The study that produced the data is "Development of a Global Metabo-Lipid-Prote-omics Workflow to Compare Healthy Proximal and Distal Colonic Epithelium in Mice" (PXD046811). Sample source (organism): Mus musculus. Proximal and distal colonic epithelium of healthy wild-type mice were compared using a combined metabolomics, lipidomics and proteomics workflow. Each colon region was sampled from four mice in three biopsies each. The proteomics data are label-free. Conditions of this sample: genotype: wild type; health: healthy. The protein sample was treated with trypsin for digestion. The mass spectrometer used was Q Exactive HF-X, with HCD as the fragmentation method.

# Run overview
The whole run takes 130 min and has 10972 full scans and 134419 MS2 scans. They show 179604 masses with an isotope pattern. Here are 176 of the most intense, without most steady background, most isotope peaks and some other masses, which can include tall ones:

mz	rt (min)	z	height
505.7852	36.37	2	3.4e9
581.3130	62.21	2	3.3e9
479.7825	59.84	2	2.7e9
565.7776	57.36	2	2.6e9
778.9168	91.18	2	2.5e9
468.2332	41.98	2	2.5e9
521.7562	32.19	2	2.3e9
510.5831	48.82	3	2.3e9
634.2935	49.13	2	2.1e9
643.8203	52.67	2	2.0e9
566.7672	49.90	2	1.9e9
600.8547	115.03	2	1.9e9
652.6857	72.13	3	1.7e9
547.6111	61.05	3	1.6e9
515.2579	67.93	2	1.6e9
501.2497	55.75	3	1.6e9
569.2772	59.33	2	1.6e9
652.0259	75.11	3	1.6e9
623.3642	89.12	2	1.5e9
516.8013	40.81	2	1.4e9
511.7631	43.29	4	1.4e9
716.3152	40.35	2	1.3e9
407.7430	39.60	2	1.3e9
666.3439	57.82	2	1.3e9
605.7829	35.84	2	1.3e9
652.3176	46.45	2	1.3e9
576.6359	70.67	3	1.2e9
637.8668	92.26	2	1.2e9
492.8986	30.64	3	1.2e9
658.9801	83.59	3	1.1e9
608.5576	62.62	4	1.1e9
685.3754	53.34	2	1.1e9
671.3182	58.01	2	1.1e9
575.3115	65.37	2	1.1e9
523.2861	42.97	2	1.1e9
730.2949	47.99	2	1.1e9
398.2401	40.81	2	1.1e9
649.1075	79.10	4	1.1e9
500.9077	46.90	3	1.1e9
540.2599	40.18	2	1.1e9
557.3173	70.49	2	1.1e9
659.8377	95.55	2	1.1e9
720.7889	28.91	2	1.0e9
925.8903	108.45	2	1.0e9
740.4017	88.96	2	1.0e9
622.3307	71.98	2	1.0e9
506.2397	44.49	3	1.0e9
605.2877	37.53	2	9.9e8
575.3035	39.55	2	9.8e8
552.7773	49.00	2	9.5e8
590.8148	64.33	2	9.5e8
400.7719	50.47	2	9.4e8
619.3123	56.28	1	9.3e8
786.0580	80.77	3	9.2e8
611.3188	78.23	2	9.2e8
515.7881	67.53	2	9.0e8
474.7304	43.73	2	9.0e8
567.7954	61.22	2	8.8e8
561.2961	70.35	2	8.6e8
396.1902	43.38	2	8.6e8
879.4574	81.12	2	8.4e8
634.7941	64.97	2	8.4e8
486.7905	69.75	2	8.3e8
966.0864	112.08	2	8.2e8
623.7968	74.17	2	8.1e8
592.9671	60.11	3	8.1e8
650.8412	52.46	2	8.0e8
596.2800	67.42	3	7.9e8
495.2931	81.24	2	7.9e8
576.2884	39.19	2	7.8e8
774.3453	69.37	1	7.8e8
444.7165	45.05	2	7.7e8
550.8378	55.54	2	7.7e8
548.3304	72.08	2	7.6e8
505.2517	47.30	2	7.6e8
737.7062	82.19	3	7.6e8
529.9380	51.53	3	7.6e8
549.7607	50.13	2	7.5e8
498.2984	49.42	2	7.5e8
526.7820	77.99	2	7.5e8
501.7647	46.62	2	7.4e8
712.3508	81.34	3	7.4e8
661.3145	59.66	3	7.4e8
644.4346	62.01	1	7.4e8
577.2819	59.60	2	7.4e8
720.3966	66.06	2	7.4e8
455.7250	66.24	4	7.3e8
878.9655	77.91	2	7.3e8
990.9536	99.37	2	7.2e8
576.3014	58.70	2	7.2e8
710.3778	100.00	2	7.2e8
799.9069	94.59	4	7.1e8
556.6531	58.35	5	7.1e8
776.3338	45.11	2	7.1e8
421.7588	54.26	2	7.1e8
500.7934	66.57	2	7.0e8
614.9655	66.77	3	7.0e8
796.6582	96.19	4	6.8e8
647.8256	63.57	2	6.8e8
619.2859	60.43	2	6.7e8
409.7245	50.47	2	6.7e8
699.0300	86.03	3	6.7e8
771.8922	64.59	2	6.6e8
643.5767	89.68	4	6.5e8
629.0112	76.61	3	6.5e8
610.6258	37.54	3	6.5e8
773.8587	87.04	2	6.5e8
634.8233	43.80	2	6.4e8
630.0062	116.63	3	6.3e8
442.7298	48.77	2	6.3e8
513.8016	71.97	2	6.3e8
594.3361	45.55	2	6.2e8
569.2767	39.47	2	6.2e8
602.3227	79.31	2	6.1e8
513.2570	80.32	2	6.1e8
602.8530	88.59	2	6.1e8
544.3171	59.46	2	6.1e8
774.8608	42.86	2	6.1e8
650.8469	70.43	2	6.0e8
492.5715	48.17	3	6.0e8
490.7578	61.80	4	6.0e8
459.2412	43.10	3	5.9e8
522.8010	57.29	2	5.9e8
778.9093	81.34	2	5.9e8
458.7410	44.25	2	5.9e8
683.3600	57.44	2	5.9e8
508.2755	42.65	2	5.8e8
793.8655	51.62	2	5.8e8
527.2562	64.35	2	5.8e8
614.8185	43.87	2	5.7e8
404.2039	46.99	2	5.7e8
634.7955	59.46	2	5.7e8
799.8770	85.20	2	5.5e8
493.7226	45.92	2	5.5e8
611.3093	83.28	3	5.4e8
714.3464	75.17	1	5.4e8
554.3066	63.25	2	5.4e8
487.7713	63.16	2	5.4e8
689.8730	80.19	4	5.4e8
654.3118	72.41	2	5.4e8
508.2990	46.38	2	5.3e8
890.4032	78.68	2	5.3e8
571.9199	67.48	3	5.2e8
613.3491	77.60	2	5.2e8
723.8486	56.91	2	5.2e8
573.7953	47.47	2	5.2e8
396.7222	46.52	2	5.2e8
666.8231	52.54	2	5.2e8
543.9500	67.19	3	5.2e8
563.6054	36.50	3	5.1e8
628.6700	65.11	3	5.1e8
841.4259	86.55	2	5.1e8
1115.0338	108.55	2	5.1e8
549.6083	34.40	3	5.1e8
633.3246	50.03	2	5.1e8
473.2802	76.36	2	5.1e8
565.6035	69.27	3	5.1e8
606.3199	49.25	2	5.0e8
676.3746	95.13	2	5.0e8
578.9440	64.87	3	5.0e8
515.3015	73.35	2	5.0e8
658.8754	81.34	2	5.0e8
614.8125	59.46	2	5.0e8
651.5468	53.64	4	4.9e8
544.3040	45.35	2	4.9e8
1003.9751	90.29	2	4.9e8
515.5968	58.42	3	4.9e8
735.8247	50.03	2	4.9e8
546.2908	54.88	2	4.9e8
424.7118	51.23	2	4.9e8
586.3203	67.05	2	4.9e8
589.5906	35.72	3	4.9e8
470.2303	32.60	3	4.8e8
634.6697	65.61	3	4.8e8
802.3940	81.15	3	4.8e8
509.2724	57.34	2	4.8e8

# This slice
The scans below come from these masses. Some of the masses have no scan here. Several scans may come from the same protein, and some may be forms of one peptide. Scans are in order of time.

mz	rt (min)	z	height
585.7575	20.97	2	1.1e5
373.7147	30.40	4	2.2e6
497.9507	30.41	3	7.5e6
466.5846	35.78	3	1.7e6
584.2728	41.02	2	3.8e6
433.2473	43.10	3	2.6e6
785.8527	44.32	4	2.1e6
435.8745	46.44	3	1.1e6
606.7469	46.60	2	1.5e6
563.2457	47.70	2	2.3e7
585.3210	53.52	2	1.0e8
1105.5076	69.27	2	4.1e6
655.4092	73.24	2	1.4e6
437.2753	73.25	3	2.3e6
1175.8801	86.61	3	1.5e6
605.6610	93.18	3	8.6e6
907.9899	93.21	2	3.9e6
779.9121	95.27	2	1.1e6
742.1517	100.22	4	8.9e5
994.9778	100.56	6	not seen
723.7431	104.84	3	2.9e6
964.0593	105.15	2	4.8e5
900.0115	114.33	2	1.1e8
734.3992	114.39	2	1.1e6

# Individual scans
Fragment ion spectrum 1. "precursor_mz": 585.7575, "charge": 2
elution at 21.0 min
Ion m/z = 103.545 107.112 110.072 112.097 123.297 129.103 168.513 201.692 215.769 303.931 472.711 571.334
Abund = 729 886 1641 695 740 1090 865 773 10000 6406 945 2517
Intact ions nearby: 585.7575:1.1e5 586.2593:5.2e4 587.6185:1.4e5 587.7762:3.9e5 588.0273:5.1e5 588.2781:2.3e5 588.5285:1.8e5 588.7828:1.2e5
Candidates, best first:
- KYDQAC(cam)EEK | low, 55%
From: Uveal autoantigen with coiled-coil domains and ankyrin repeats (Uaca, Q8CGB3), if the peptide is right
Annotation: 129.103 = y1-H2O

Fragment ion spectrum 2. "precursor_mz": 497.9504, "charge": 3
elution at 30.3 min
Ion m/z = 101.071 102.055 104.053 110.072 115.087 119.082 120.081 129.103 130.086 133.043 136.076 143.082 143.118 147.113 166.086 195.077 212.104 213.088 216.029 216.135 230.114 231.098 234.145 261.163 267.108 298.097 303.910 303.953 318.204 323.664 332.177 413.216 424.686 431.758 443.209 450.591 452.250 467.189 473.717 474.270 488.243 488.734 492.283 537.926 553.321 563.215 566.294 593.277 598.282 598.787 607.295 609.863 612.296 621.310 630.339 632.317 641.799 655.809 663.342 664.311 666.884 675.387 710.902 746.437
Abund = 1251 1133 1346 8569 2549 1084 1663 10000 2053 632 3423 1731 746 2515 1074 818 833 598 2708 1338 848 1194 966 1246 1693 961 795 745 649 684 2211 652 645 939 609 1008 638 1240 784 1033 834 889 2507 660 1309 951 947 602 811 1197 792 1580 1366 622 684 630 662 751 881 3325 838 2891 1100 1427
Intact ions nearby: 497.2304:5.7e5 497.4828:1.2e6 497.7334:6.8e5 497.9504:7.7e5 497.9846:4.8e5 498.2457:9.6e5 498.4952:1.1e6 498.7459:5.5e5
Candidates, best first:
- AAMLKDNKKPFTK | very high, 99%
From: Short-chain specific acyl-CoA dehydrogenase, mitochondrial (Acads, Q07417)
Annotation: 104.053 = Imm-M | 115.087 = a2 | 120.081 = Imm-F | 129.103 = y1-H2O | 130.086 = y1-NH3 | 143.082 = b2 | 147.113 = y1 | 431.758 = y7++ | 450.591 = y11+++ | 474.270 = y4-H2O | 492.283 = y4 | 553.321 = y9++ | 609.863 = y10++ | 630.339 = b6 | 666.884 = y11-NH3++ | 675.387 = y11++ | 710.902 = y12++

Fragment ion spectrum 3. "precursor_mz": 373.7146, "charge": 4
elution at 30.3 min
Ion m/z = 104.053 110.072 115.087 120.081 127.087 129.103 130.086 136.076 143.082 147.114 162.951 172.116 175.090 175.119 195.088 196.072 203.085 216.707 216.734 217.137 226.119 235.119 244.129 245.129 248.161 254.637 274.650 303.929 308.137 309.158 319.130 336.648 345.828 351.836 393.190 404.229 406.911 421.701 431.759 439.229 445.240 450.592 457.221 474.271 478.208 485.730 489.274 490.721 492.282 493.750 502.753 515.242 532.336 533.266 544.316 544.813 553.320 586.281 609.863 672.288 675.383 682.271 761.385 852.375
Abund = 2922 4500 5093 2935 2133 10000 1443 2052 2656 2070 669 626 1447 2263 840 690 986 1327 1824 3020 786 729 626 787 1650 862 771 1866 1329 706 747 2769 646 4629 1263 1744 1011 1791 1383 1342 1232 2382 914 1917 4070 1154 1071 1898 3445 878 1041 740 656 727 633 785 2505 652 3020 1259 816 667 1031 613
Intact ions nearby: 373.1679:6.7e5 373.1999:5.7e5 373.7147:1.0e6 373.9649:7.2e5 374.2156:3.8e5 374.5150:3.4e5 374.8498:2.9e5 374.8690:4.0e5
Same neutral mass as scan 2, in a different charge state and at about the same time. Recurring here: that scan's b2, y1, y4, y7++, y9++, y10++, y11++ and y11+++.
Candidates, best first:
- AAMLKDNKKPFTK | very high, 99%
From: Short-chain specific acyl-CoA dehydrogenase, mitochondrial (Acads, Q07417)
Annotation: 104.053 = Imm-M | 115.087 = a2 | 120.081 = Imm-F | 129.103 = y1-H2O | 130.086 = y1-NH3 | 143.082 = b2 | 147.114 = y1 | 248.161 = y2 | 406.911 = y10+++ | 431.759 = y7++ | 450.592 = y11+++ | 474.271 = y12+++ | 489.274 = y8++ | 492.282 = y4 | 544.316 = y9-H2O++ | 544.813 = y9-NH3++ | 553.320 = y9++ | 609.863 = y10++ | 675.383 = y11++

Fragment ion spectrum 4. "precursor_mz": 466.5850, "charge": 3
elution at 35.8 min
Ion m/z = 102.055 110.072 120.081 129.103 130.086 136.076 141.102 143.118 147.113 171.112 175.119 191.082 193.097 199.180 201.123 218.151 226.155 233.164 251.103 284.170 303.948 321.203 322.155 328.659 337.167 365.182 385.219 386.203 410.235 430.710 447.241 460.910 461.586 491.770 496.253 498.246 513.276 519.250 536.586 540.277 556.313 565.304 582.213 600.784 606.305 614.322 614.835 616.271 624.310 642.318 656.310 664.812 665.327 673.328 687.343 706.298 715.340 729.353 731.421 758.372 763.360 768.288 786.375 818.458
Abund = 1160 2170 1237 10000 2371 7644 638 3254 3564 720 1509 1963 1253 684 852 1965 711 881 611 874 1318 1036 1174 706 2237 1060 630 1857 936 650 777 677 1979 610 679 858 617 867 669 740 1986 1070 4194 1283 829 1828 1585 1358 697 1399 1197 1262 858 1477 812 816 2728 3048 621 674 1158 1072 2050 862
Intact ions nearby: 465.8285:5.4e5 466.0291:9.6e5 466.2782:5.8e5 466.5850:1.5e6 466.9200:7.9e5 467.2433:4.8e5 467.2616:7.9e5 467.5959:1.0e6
Candidates, best first:
- GLKEQLSEQTHK | very high, 99%
From: Uveal autoantigen with coiled-coil domains and ankyrin repeats (Uaca, Q8CGB3)
Annotation: 102.055 = Imm-E | 110.072 = Imm-H | 129.103 = y1-H2O | 130.086 = y1-NH3 | 141.102 = b3-H2O++ | 143.118 = a2 | 147.113 = y1 | 171.112 = b2 | 284.170 = y2 | 365.182 = y6++ | 385.219 = y3 | 386.203 = int. KEQ | 410.235 = b4-H2O | 460.910 = precursor-NH3+++ | 496.253 = y4-NH3 | 513.276 = y4 | 556.313 = b5 | 614.322 = y10++ | 624.310 = y5-H2O | 642.318 = y5 | 729.353 = y6

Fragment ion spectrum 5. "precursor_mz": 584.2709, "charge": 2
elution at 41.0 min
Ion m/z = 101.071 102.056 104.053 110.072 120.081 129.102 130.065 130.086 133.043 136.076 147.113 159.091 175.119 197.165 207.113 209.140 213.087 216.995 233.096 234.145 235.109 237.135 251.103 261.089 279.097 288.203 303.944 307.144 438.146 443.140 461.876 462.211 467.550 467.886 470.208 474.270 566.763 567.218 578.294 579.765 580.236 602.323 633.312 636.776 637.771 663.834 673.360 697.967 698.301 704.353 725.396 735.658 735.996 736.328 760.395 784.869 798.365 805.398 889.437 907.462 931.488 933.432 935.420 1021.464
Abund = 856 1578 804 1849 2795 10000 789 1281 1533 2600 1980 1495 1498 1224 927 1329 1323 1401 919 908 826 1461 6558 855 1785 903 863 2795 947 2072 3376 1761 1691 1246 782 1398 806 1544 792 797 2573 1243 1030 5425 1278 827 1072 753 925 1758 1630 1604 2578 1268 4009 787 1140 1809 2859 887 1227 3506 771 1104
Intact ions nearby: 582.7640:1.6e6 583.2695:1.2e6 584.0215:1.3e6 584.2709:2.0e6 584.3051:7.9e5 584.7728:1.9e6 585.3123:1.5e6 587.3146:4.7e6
Candidates, best first:
- DYESAQGEIR | very high, 99%
From: Uveal autoantigen with coiled-coil domains and ankyrin repeats (Uaca, Q8CGB3)
Annotation: 101.071 = Imm-Q | 102.056 = Imm-E | 136.076 = Imm-Y | 175.119 = y1 | 251.103 = a2 | 261.089 = b2-H2O | 279.097 = b2 | 288.203 = y2 | 474.270 = y4 | 602.323 = y5 | 673.360 = y6 | 760.395 = y7 | 889.437 = y8

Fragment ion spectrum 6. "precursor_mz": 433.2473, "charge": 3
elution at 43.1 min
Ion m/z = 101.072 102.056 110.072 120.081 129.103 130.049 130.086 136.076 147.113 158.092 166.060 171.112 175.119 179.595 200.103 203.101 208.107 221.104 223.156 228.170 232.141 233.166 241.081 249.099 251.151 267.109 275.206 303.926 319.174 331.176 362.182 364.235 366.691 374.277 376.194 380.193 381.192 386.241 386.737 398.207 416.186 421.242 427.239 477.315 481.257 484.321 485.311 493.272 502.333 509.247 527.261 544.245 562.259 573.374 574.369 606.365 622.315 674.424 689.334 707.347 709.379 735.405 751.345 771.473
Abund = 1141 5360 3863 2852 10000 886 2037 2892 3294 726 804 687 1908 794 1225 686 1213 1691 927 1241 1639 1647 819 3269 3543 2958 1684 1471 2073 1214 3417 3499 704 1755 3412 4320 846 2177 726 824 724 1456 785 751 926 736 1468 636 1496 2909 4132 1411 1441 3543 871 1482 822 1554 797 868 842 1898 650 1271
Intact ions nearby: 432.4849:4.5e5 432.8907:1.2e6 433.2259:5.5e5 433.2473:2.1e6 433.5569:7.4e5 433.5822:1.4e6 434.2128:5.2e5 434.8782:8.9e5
Candidates, best first:
- EHLFPTAQVKK | very high, 99%
From: Short-chain specific acyl-CoA dehydrogenase, mitochondrial (Acads, Q07417)
Annotation: 101.072 = Imm-Q | 102.056 = a1 | 110.072 = Imm-H | 120.081 = Imm-F | 129.103 = y1-H2O | 130.086 = y1-NH3 | 147.113 = y1 | 200.103 = int. AQ | 223.156 = int. HL-CO | 228.170 = int. VK | 249.099 = b2-H2O | 251.151 = int. HL | 267.109 = b2 | 275.206 = y2 | 362.182 = b3-H2O | 374.277 = y3 | 380.193 = b3 | 386.241 = y7++ | 398.207 = int. PTAQ | 427.239 = precursor-H2O+++ | 485.311 = y4-NH3 | 502.333 = y4 | 509.247 = b4-H2O | 527.261 = b4 | 573.374 = y5 | 674.424 = y6 | 707.347 = b6-H2O | 771.473 = y7

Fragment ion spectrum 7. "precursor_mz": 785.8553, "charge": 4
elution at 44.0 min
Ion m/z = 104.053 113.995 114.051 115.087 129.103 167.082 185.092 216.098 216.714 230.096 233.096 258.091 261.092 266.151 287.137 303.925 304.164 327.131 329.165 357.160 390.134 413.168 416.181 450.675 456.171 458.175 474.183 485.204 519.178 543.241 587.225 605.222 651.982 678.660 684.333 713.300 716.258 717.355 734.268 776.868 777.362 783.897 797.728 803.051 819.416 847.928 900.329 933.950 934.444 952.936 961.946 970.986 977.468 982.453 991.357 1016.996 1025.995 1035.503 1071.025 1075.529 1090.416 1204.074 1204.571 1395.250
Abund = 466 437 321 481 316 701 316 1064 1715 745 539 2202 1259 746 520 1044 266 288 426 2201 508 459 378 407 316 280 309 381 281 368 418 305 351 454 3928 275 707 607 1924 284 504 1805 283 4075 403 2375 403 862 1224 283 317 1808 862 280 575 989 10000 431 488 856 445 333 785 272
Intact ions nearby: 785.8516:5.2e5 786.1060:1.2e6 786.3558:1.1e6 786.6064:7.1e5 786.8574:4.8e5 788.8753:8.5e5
Candidates, best first:
- MEEESGAPC(cam)VPSGN(deam)GAPGPKGEERPTQNEK | high, 90%
From: Heterogeneous nuclear ribonucleoprotein M (Hnrnpm, Q9D0E1)
Annotation: 104.053 = Imm-M | 129.103 = y1-H2O | 167.082 = int. PS-H2O | 185.092 = int. PS | 216.098 = int. SGA | 230.096 = int. PC(cam)-CO | 233.096 = a2 | 258.091 = int. PC(cam) | 261.092 = b2 | 357.160 = int. PC(cam)V | 390.134 = b3 | 519.178 = b4 | 651.982 = y19+++ | 684.333 = y20+++ | 716.258 = b7-H2O | 717.355 = y21+++ | 734.268 = b7 | 783.897 = y14++ | 803.051 = y23+++ | 819.416 = y15++ | 847.928 = y16++ | 933.950 = y18++ | 934.444 = y18++ M+1 | 977.468 = y19++ | 991.357 = b9 | 1016.996 = y20-H2O++ | 1025.995 = y20++ | 1075.529 = y21++ | 1090.416 = b10 | 1204.074 = y23++ | 1204.571 = y23++ M+1

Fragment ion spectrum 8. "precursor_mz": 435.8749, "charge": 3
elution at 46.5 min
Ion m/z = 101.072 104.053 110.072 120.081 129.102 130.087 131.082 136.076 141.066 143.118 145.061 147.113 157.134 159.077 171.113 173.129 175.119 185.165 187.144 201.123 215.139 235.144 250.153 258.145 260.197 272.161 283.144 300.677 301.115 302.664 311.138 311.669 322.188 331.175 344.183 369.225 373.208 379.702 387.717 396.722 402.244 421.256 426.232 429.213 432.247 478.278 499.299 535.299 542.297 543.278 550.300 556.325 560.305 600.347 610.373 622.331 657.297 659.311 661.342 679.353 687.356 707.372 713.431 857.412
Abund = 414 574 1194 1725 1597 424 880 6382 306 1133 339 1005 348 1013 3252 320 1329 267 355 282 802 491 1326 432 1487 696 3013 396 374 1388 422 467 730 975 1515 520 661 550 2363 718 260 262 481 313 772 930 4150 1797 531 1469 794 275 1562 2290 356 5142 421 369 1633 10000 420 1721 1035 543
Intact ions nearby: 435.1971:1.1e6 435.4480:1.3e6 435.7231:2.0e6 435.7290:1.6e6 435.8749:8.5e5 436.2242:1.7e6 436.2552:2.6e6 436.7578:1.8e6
Candidates, best first:
- ADYVSLEEHSR | low, 50%
From: Uveal autoantigen with coiled-coil domains and ankyrin repeats (Uaca, Q8CGB3), if the peptide is right
Annotation: 110.072 = Imm-H | 136.076 = Imm-Y | 159.077 = a2 | 175.119 = y1 | 429.213 = y7++ | 657.297 = y5 | 857.412 = y7
Likely co-fragmented peptide: SAITPGGLR, 2+, precursor 436.25. Ions: 272.161 = b3 | 373.208 = b4 | 402.244 = y4 | 499.299 = y5 | 600.347 = y6 | 713.431 = y7

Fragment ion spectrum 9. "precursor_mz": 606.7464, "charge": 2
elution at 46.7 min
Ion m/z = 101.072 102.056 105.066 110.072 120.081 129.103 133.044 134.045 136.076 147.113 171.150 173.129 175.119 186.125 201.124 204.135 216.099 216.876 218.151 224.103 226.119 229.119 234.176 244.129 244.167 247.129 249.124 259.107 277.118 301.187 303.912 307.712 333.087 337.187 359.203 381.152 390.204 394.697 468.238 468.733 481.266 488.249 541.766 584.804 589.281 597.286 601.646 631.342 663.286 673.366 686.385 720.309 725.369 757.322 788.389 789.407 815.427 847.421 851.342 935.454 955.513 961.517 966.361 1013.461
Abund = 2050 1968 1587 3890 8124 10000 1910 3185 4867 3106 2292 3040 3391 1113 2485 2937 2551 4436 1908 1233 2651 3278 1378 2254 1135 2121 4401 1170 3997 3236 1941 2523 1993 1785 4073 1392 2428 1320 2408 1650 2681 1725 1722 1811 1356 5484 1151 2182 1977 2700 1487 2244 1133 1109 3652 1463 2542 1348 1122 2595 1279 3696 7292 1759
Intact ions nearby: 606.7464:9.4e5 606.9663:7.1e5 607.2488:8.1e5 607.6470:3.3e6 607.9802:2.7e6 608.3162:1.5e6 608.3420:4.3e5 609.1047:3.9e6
Candidates, best first:
- DKFNEC(cam)GDLD | high, 90%
From: a variant or close relative of Heterogeneous nuclear ribonucleoprotein M (Hnrnpm, Q9D0E1)
Annotation: 102.056 = Imm-E | 120.081 = Imm-F | 133.044 = Imm-C(cam) | 134.045 = y1 | 226.119 = b2-H2O | 229.119 = y2-H2O | 244.129 = b2 | 247.129 = y2 | 851.342 = b7 | 966.361 = b8

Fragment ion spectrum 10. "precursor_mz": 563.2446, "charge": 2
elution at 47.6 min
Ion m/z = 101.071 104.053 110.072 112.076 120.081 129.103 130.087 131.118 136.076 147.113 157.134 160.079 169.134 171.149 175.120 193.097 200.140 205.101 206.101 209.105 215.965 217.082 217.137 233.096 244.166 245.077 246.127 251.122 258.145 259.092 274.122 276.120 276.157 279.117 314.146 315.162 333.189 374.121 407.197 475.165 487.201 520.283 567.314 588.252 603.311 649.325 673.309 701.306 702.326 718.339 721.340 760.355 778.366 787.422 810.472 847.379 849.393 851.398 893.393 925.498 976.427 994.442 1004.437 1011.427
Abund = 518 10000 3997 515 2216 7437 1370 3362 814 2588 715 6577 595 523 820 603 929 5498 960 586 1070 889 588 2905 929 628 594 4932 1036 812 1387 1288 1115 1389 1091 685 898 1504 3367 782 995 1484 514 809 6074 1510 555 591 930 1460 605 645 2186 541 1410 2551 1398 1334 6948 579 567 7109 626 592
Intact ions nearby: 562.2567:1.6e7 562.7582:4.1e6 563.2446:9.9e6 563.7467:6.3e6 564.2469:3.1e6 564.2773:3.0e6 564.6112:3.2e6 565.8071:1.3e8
Candidates, best first:
- MTDEEIMEK | very high, 99%
From: Serine/threonine-protein kinase PAK 2 (Pak2, Q8CIN4)
Annotation: 104.053 = Imm-M | 129.103 = y1-H2O | 130.087 = y1-NH3 | 147.113 = y1 | 205.101 = a2 | 217.082 = int. TD | 233.096 = b2 | 245.077 = int. DE | 258.145 = y2-H2O | 259.092 = int. EE | 276.157 = y2 | 374.121 = int. DEE | 407.197 = y3 | 475.165 = int. TDEE | 520.283 = y4 | 649.325 = y5 | 760.355 = y6-H2O | 778.366 = y6 | 893.393 = y7 | 976.427 = y8-H2O | 994.442 = y8

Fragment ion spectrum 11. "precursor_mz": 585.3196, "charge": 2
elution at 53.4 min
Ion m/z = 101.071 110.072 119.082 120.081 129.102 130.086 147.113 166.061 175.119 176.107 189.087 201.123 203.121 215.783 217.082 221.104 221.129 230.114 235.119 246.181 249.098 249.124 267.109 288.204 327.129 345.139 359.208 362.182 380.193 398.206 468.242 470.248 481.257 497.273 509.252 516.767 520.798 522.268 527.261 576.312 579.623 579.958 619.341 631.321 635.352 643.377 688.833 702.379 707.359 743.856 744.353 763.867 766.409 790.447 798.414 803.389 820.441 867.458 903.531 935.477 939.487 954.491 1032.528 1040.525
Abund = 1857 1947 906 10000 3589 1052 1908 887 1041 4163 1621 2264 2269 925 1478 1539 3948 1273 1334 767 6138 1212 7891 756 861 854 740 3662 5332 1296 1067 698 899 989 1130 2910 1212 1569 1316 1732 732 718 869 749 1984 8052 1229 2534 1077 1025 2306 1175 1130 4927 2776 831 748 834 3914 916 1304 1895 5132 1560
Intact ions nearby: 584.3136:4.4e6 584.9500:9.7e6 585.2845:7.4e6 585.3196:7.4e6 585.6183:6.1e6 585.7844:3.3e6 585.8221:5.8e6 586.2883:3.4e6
Compared with scan 6, the neutral mass is about 128.10 Da lighter. Shared peaks include scan 6's b2, b3, b4 and y1. Moved by the same mass: scan 6's y3 to 246.181 (y2 here), y7 to 643.377 (y6 here).
Candidates, best first:
- EHLFPTAQVK | very high, 99%
From: Short-chain specific acyl-CoA dehydrogenase, mitochondrial (Acads, Q07417)
Annotation: 101.071 = Imm-Q | 110.072 = Imm-H | 120.081 = Imm-F | 129.102 = y1-H2O | 130.086 = y1-NH3 | 147.113 = y1 | 246.181 = y2 | 249.098 = b2-H2O | 267.109 = b2 | 362.182 = b3-H2O | 380.193 = b3 | 398.206 = int. PTAQ | 497.273 = int. PTAQV | 509.252 = b4-H2O | 520.798 = y9++ | 527.261 = b4 | 576.312 = precursor-H2O++ | 643.377 = y6 | 790.447 = y7 | 903.531 = y8

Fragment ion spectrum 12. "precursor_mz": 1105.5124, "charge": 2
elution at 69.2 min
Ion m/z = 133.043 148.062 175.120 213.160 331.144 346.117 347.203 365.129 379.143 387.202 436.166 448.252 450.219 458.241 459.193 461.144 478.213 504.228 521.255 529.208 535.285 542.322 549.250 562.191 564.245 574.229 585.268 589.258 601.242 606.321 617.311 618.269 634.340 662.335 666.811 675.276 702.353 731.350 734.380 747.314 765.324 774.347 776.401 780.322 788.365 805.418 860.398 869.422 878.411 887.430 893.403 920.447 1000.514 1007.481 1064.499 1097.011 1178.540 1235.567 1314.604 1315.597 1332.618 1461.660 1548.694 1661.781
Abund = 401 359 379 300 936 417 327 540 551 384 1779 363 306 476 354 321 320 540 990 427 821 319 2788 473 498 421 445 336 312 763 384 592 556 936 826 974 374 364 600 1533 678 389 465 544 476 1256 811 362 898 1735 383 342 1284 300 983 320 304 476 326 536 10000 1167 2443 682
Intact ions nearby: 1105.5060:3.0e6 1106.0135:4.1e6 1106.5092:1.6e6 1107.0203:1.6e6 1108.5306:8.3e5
Candidates, best first:
- IGC(cam)FALSEPGNGSDAGAASTTAR | very high, 99%
From: Short-chain specific acyl-CoA dehydrogenase, mitochondrial (Acads, Q07417)
Annotation: 133.043 = Imm-C(cam) | 175.120 = y1 | 331.144 = b3 | 347.203 = y3 | 365.129 = int. GC(cam)F | 379.143 = int. C(cam)FA | 436.166 = int. GC(cam)FA | 448.252 = y4 | 450.219 = a4 | 478.213 = b4 | 521.255 = a5 | 535.285 = y5 | 549.250 = b5 | 606.321 = y6 | 634.340 = a6 | 662.335 = b6 | 666.811 = y15++ | 731.350 = b7-H2O | 734.380 = y8 | 805.418 = y9 | 860.398 = b8-H2O | 878.411 = b8 | 920.447 = y10 | 1007.481 = y11 | 1064.499 = y12 | 1178.540 = y13 | 1235.567 = y14 | 1314.604 = y15-H2O | 1315.597 = y15-NH3 | 1332.618 = y15 | 1461.660 = y16 | 1548.694 = y17 | 1661.781 = y18

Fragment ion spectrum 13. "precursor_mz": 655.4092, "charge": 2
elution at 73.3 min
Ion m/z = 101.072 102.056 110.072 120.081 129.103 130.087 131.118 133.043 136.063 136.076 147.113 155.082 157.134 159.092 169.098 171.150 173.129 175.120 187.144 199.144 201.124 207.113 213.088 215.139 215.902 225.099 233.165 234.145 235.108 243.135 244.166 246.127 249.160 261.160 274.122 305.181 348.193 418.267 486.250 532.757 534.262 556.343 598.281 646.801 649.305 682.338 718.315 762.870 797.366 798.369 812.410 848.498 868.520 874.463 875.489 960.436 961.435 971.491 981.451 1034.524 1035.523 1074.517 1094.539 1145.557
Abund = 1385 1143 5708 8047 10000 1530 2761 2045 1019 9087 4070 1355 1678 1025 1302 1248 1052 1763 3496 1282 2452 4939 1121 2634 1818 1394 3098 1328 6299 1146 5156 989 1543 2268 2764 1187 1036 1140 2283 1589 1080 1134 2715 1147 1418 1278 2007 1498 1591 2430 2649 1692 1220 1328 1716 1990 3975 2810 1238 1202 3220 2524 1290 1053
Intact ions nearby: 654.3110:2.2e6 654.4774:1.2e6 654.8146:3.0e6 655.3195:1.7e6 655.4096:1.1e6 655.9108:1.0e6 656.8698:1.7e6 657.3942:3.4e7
Candidates, best first:
- VVLELKADVVPK | high, 90%
From: Peptidyl-prolyl cis-trans isomerase F, mitochondrial (Ppif, Q99KR7)
Annotation: 102.056 = Imm-E | 129.103 = y1-H2O | 130.087 = y1-NH3 | 147.113 = y1 | 171.150 = a2 | 199.144 = b2 | 244.166 = y2 | 556.343 = y10++ | 868.520 = b8
Likely co-fragmented peptide: YALYDASFETK, 2+, precursor 654.31. Ions: 235.108 = b2 | 348.193 = b3 | 682.338 = y6 | 797.366 = y7 | 960.436 = y8

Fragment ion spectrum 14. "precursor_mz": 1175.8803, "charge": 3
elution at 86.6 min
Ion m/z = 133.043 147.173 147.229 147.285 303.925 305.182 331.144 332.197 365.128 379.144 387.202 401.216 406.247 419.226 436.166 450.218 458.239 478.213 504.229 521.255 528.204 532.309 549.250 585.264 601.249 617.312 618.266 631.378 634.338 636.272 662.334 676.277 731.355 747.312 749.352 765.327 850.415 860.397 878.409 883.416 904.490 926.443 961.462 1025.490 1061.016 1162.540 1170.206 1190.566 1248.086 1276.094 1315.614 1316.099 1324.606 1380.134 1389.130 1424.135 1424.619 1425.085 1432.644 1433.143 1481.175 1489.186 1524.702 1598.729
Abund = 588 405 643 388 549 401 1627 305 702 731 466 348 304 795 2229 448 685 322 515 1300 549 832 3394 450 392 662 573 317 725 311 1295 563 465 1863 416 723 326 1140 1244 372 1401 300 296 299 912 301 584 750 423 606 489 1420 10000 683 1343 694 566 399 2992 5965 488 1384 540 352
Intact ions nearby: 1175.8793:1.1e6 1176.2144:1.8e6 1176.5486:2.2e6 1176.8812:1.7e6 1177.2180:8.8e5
Relative to scan 12, this peptide measures about 1315.61 Da heavier. The peaks in common include scan 12's b3, b4, b5, b6 and b8. Shifted by that mass, divided by the ion's charge: that scan's y15++ to 1324.606 (y27++ here).
Candidates, best first:
- IGC(cam)FALSEPGNGSDAGAASTTAREEGDSWVLNGTK | high, 90%
From: Short-chain specific acyl-CoA dehydrogenase, mitochondrial (Acads, Q07417)
Annotation: 133.043 = Imm-C(cam) | 305.182 = y3 | 331.144 = b3 | 332.197 = int. FAL | 365.128 = int. GC(cam)F | 379.144 = int. C(cam)FA | 401.216 = y4-H2O | 419.226 = y4 | 436.166 = int. GC(cam)FA | 450.218 = a4 | 458.239 = int. TARE | 478.213 = b4 | 521.255 = a5 | 528.204 = int. PGNGSD | 532.309 = y5 | 549.250 = b5 | 631.378 = y6 | 634.338 = a6 | 662.334 = b6 | 731.355 = b7-H2O | 850.415 = a8 | 860.397 = b8-H2O | 878.409 = b8 | 904.490 = y8 | 961.462 = y18++ | 1025.490 = y20++ | 1061.016 = y21++ | 1170.206 = precursor-NH3+++ | 1190.566 = y24++ | 1276.094 = y26++ | 1315.614 = y27-H2O++ | 1316.099 = y27-NH3++ | 1324.606 = y27++ | 1380.134 = y28-H2O++ | 1389.130 = y28++ | 1424.135 = y29-NH3++ | 1432.644 = y29++ | 1433.143 = y29++ M+1 | 1489.186 = y30++ | 1524.702 = y31++

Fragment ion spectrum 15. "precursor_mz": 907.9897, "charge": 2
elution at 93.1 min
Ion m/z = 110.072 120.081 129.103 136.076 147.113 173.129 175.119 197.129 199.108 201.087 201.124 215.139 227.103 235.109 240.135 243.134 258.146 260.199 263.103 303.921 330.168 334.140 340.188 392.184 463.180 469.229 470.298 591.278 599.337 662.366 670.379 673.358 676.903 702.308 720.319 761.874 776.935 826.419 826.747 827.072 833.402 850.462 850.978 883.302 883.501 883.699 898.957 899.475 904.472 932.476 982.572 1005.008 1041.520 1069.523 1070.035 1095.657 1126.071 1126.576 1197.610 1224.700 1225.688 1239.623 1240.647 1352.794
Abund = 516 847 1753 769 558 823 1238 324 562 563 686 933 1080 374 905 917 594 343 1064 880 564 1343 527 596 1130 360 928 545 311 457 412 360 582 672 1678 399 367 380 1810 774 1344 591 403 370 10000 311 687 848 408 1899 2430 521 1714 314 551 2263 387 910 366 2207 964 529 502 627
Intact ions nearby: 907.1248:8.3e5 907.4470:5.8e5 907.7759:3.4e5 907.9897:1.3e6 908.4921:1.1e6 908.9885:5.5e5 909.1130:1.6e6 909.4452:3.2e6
Candidates, best first:
- DFAEKELVPIAAQLDR | very high, 99%
From: Short-chain specific acyl-CoA dehydrogenase, mitochondrial (Acads, Q07417)
Annotation: 120.081 = Imm-F | 175.119 = y1 | 197.129 = int. VP | 201.087 = int. AE | 215.139 = int. EL-CO | 235.109 = a2 | 240.135 = int. EK-H2O | 243.134 = int. EL | 258.146 = int. EK | 263.103 = b2 | 334.140 = b3 | 463.180 = b4 | 470.298 = int. KELV | 591.278 = b5 | 673.358 = y6 | 676.903 = y12++ | 702.308 = b6-H2O | 720.319 = b6 | 776.935 = y14++ | 833.402 = b7 | 850.462 = y15++ | 883.501 = y8 | 899.475 = precursor-NH3++ | 904.472 = a8 | 932.476 = b8 | 982.572 = y9 | 1095.657 = y10 | 1224.700 = y11 | 1352.794 = y12

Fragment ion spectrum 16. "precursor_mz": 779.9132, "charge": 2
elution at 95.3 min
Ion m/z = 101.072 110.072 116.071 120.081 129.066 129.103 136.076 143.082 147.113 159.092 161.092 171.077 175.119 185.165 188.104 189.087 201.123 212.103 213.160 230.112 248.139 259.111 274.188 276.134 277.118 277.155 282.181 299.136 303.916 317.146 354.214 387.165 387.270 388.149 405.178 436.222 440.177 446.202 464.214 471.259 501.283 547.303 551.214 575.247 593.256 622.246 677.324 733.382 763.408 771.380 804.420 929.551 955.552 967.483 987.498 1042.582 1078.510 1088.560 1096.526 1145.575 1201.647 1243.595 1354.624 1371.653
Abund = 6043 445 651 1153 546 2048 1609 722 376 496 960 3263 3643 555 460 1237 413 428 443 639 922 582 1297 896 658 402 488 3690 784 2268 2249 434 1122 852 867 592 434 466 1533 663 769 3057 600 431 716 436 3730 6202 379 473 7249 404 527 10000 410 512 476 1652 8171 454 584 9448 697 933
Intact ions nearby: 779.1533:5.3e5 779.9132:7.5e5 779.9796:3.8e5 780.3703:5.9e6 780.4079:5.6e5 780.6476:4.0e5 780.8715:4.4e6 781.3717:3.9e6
Candidates, best first:
- DNKITELLNDVER | moderate, 70%
From: Uveal autoantigen with coiled-coil domains and ankyrin repeats (Uaca, Q8CGB3), if the peptide is right
Annotation: 175.119 = y1 | 471.259 = b4 | 1088.560 = y9 | 1201.647 = y10
Likely co-fragmented peptide: STQFEYAWC(cam)LVR, 2+, precursor 780.37. Ions: 189.087 = b2 | 274.188 = y2 | 317.146 = b3 | 387.270 = y3 | 464.214 = b4 | 547.303 = y4 | 593.256 = b5 | 733.382 = y5 | 804.420 = y6 | 967.483 = y7 | 1096.526 = y8 | 1243.595 = y9 | 1371.653 = y10

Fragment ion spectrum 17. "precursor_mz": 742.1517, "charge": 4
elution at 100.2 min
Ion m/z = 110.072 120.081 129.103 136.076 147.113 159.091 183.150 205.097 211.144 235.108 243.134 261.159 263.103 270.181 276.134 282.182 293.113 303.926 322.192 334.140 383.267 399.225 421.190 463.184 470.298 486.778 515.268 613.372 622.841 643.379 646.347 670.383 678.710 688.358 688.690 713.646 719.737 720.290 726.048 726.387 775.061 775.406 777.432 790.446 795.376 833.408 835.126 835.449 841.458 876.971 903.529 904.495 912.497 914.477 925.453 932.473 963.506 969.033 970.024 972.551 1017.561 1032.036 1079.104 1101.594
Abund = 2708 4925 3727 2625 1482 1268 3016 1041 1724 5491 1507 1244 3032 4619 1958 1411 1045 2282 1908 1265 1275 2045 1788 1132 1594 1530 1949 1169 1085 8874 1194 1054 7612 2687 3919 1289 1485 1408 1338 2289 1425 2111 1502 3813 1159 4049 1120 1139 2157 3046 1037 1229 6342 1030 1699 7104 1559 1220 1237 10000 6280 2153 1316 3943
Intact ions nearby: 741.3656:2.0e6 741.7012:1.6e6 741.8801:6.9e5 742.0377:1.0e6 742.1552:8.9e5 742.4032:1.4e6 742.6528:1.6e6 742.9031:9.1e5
Relative to scan 15, this peptide measures about 1150.61 Da heavier. Shared peaks include that scan's b2, b3, b4, b7 and b8.
Candidates, best first:
- DFAEKELVPIAAQLDREHLFPTAQVK | very high, 99%
From: Short-chain specific acyl-CoA dehydrogenase, mitochondrial (Acads, Q07417)
Annotation: 110.072 = Imm-H | 120.081 = Imm-F | 129.103 = y1-H2O | 147.113 = y1 | 183.150 = int. PI-CO | 211.144 = int. PI | 235.108 = a2 | 243.134 = int. EL | 261.159 = int. LF | 263.103 = b2 | 282.182 = int. PIA | 322.192 = y6++ | 334.140 = b3 | 463.184 = b4 | 470.298 = int. KELV | 515.268 = b9++ | 643.379 = y6 | 678.710 = y18+++ | 688.358 = b18+++ | 688.690 = b18+++ M+1 | 726.048 = b19+++ | 726.387 = b19+++ M+1 | 777.432 = y13++ | 790.446 = y7 | 833.408 = b7 | 841.458 = y14++ | 876.971 = y15++ | 903.529 = y8 | 912.497 = y16++ | 932.473 = b8 | 963.506 = b17++ | 969.033 = y17++ | 1017.561 = y18++ | 1032.036 = b18++

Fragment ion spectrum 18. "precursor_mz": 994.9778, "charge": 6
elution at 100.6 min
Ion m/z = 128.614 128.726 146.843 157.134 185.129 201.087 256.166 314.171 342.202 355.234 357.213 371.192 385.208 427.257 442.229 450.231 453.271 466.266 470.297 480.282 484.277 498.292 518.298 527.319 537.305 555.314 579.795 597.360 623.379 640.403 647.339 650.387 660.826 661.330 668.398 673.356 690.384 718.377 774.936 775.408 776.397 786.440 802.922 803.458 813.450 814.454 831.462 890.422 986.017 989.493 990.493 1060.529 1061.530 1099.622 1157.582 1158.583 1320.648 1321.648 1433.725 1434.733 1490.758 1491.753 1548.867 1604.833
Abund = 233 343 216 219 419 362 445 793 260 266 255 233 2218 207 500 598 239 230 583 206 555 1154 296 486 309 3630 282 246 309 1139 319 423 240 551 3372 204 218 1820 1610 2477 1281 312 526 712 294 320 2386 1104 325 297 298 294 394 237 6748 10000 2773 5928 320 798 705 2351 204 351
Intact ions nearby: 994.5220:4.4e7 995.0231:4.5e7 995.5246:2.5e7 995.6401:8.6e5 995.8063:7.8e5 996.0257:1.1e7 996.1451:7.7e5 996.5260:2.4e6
Candidates, best first: unassigned
A peptide near this m/z would explain some peaks: AIAELGIYPAVDPLDSTSR, 2+, precursor 994.52. Ions: 185.129 = b2 | 256.166 = b3 | 385.208 = b4 | 450.231 = y4 | 498.292 = b5 | 555.314 = b6 | 668.398 = b7 | 831.462 = b8 | 890.422 = y8 | 989.493 = y9 | 1060.529 = y10 | 1157.582 = y11 | 1320.648 = y12 | 1433.725 = y13 | 1490.758 = y14

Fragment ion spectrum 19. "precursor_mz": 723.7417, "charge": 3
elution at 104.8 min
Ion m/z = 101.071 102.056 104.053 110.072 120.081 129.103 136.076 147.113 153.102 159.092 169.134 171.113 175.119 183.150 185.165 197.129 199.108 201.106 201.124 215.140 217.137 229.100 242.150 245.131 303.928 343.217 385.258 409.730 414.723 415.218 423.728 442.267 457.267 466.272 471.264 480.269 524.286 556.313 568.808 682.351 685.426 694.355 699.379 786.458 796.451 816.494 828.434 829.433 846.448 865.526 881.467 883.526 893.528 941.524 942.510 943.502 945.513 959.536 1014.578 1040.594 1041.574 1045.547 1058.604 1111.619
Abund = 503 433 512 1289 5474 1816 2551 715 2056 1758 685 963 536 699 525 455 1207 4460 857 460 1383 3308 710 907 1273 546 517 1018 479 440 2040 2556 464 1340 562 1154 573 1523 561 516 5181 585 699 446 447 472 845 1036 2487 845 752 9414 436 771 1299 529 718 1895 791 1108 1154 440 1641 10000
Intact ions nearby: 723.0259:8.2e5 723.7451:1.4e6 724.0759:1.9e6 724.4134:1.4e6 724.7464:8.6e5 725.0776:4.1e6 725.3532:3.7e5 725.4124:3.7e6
Candidates, best first:
- QNKGISAFLVPMPTPGLTLGK | high, 90%
From: Short-chain specific acyl-CoA dehydrogenase, mitochondrial (Acads, Q07417)
Annotation: 101.071 = a1 | 104.053 = Imm-M | 120.081 = Imm-F | 129.103 = y1-H2O | 147.113 = y1 | 169.134 = int. VP-CO | 171.113 = int. GI | 197.129 = int. VP | 199.108 = int. PT | 201.106 = int. PM-CO | 201.124 = y4-NH3++ | 215.140 = int. LT | 229.100 = int. PM | 343.217 = y7++ | 414.723 = b8-H2O++ | 415.218 = b8-NH3++ | 423.728 = b8++ | 442.267 = y9++ | 471.264 = b9-H2O++ | 480.269 = b9++ | 524.286 = b5-NH3 | 556.313 = y11++ | 682.351 = b7-NH3 | 685.426 = y7 | 699.379 = b7 | 828.434 = b8-H2O | 846.448 = b8 | 883.526 = y9 | 941.524 = b9-H2O | 942.510 = b9-NH3 | 959.536 = b9 | 1040.594 = b10-H2O | 1041.574 = b10-NH3 | 1058.604 = b10 | 1111.619 = y11

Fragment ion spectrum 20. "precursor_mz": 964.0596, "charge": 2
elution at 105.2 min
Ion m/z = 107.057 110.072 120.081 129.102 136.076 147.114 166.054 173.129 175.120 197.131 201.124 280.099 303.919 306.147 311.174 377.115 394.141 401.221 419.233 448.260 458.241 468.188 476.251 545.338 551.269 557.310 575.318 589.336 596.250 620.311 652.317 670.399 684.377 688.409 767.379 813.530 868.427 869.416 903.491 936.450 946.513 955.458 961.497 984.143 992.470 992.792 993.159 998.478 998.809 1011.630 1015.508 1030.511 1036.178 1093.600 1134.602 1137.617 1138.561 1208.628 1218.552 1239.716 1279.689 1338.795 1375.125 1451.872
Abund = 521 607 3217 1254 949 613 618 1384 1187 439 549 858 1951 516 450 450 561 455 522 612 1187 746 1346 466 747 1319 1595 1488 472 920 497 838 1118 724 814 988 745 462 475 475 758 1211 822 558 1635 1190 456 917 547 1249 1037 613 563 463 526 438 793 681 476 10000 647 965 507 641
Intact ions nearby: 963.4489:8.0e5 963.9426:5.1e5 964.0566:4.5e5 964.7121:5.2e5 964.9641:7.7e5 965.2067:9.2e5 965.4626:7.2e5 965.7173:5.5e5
Candidates, best first:
- GISAFLVPMPTPGLTLGKK | high, 90%
From: Short-chain specific acyl-CoA dehydrogenase, mitochondrial (Acads, Q07417)
Annotation: 120.081 = Imm-F | 129.102 = y1-H2O | 147.114 = y1 | 306.147 = int. SAF | 311.174 = b4-H2O | 419.233 = int. ISAF | 448.260 = a5 | 458.241 = b5-H2O | 476.251 = b5 | 589.336 = b6 | 670.399 = b7-H2O | 688.409 = b7 | 813.530 = y8 | 1011.630 = y10 | 1239.716 = y12 | 1338.795 = y13 | 1451.872 = y14

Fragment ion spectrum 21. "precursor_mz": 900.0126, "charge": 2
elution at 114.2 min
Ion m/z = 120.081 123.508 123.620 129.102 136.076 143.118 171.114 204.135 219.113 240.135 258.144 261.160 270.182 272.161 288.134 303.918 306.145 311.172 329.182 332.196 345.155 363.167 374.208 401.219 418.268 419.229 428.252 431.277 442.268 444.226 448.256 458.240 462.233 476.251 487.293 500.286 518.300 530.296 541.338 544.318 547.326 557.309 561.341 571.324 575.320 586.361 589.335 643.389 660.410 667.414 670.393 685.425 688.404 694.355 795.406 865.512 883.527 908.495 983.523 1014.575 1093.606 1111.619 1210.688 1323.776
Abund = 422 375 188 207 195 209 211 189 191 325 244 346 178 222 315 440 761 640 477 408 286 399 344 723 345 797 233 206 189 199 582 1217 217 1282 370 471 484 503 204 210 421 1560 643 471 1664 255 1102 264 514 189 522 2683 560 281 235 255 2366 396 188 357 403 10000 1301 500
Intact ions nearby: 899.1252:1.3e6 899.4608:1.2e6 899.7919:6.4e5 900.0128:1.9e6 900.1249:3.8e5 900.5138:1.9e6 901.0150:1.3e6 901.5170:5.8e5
Compared with scan 20, the neutral mass is about 128.09 Da lighter. Recurring here: that scan's b5, b6 and b7. Shifted by that mass: that scan's y8 to 685.425 (y7 here), y10 to 883.527 (y9 here), y12 to 1111.619 (y11 here), y13 to 1210.688 (y12 here), y14 to 1323.776 (y13 here).
Candidates, best first:
- GISAFLVPMPTPGLTLGK | very high, 99%
From: Short-chain specific acyl-CoA dehydrogenase, mitochondrial (Acads, Q07417)
Annotation: 120.081 = Imm-F | 129.102 = y1-H2O | 143.118 = a2 | 171.114 = b2 | 204.135 = y2 | 219.113 = int. AF | 240.135 = b3-H2O | 258.144 = b3 | 261.160 = int. FL | 272.161 = int. ISA | 288.134 = int. SAF-H2O | 306.145 = int. SAF | 311.172 = b4-H2O | 329.182 = b4 | 332.196 = int. AFL | 418.268 = y4 | 419.229 = int. ISAF | 442.268 = y9++ | 448.256 = a5 | 458.240 = b5-H2O | 476.251 = b5 | 561.341 = a6 | 571.324 = b6-H2O | 589.335 = b6 | 660.410 = a7 | 667.414 = y7-H2O | 670.393 = b7-H2O | 685.425 = y7 | 688.404 = b7 | 865.512 = y9-H2O | 883.527 = y9 | 1014.575 = y10 | 1093.606 = y11-H2O | 1111.619 = y11 | 1210.688 = y12 | 1323.776 = y13

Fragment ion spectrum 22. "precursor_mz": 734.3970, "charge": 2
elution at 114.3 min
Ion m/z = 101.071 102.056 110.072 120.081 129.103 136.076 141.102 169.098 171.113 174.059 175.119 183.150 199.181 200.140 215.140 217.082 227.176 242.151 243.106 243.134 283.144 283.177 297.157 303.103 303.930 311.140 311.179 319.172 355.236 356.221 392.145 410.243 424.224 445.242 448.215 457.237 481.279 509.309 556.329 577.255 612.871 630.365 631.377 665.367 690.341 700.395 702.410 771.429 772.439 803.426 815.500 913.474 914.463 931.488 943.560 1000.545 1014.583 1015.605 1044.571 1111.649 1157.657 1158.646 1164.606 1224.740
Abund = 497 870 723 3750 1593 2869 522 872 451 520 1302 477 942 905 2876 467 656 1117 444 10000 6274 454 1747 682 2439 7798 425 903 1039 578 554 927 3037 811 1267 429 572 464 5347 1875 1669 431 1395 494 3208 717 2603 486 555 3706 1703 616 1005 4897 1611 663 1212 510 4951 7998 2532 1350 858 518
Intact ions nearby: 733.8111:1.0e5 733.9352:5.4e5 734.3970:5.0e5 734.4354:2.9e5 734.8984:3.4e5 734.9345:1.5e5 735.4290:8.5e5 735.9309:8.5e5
Candidates, best first:
- FYIIQLLEEGSR | very high, 99%
From: Protein mono-ADP-ribosyltransferase PARP3 (Parp3, Q3ULW8)
Annotation: 101.071 = Imm-Q | 102.056 = Imm-E | 120.081 = Imm-F | 136.076 = Imm-Y | 175.119 = y1 | 199.181 = int. II-CO | 227.176 = int. II | 242.151 = int. IQ | 283.144 = a2 | 311.140 = b2 | 319.172 = y3 | 355.236 = int. IIQ | 424.224 = b3 | 448.215 = y4 | 457.237 = y8-H2O++ | 577.255 = y5 | 665.367 = b5 | 690.341 = y6 | 803.426 = y7 | 913.474 = y8-H2O | 914.463 = y8-NH3 | 931.488 = y8 | 1044.571 = y9 | 1157.657 = y10
Likely co-fragmented peptide: LEIPAQLATLLER, 2+, precursor 733.93. Ions: 243.134 = b2 | 356.221 = b3 | 631.377 = y5 | 815.500 = y7 | 943.560 = y8 | 1111.649 = y10 | 1224.740 = y11

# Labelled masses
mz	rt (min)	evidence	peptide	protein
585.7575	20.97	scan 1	KYDQAC(cam)EEK (uncertain)	Uaca, if the peptide is right
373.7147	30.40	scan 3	AAMLKDNKKPFTK	Acads
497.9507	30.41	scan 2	AAMLKDNKKPFTK	Acads
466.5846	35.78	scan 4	GLKEQLSEQTHK	Uaca
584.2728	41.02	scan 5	DYESAQGEIR	Uaca
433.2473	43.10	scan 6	EHLFPTAQVKK	Acads
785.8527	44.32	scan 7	MEEESGAPC(cam)VPSGN(deam)GAPGPKGEERPTQNEK	Hnrnpm
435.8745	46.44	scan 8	ADYVSLEEHSR (uncertain)	Uaca, if the peptide is right
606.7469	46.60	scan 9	DKFNEC(cam)GDLD	a variant or close relative of Hnrnpm
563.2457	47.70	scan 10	MTDEEIMEK	Pak2
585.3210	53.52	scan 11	EHLFPTAQVK	Acads
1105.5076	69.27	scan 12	IGC(cam)FALSEPGNGSDAGAASTTAR	Acads
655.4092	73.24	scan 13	VVLELKADVVPK	Ppif
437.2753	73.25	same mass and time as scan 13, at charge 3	VVLELKADVVPK	Ppif
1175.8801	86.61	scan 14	IGC(cam)FALSEPGNGSDAGAASTTAREEGDSWVLNGTK	Acads
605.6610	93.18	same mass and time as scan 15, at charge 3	DFAEKELVPIAAQLDR	Acads
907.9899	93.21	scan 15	DFAEKELVPIAAQLDR	Acads
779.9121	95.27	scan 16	DNKITELLNDVER (uncertain)	Uaca, if the peptide is right
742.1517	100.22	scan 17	DFAEKELVPIAAQLDREHLFPTAQVK	Acads
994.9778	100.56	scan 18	unknown	-
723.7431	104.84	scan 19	QNKGISAFLVPMPTPGLTLGK	Acads
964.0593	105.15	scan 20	GISAFLVPMPTPGLTLGKK	Acads
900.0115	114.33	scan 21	GISAFLVPMPTPGLTLGK	Acads
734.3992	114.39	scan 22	FYIIQLLEEGSR	Parp3

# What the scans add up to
- Scans 2, 3, 6, 11, 12, 14, 15, 17, 19, 20 and 21: 10 peptides of Short-chain specific acyl-CoA dehydrogenase, mitochondrial (Acads, Q07417). These scans cover residues 47-73, 149-183, 206-227 and 331-343 of its 412 residues.
- Scans 4 and 5: 2 peptides of Uveal autoantigen with coiled-coil domains and ankyrin repeats (Uaca, Q8CGB3). These scans cover residues 661-670 and 1006-1017 of its 1411 residues. Scans 1, 8 and 16 may belong here too.
- Scans 7 and 9: 2 peptides of Heterogeneous nuclear ribonucleoprotein M (Hnrnpm, Q9D0E1) or of its close relatives.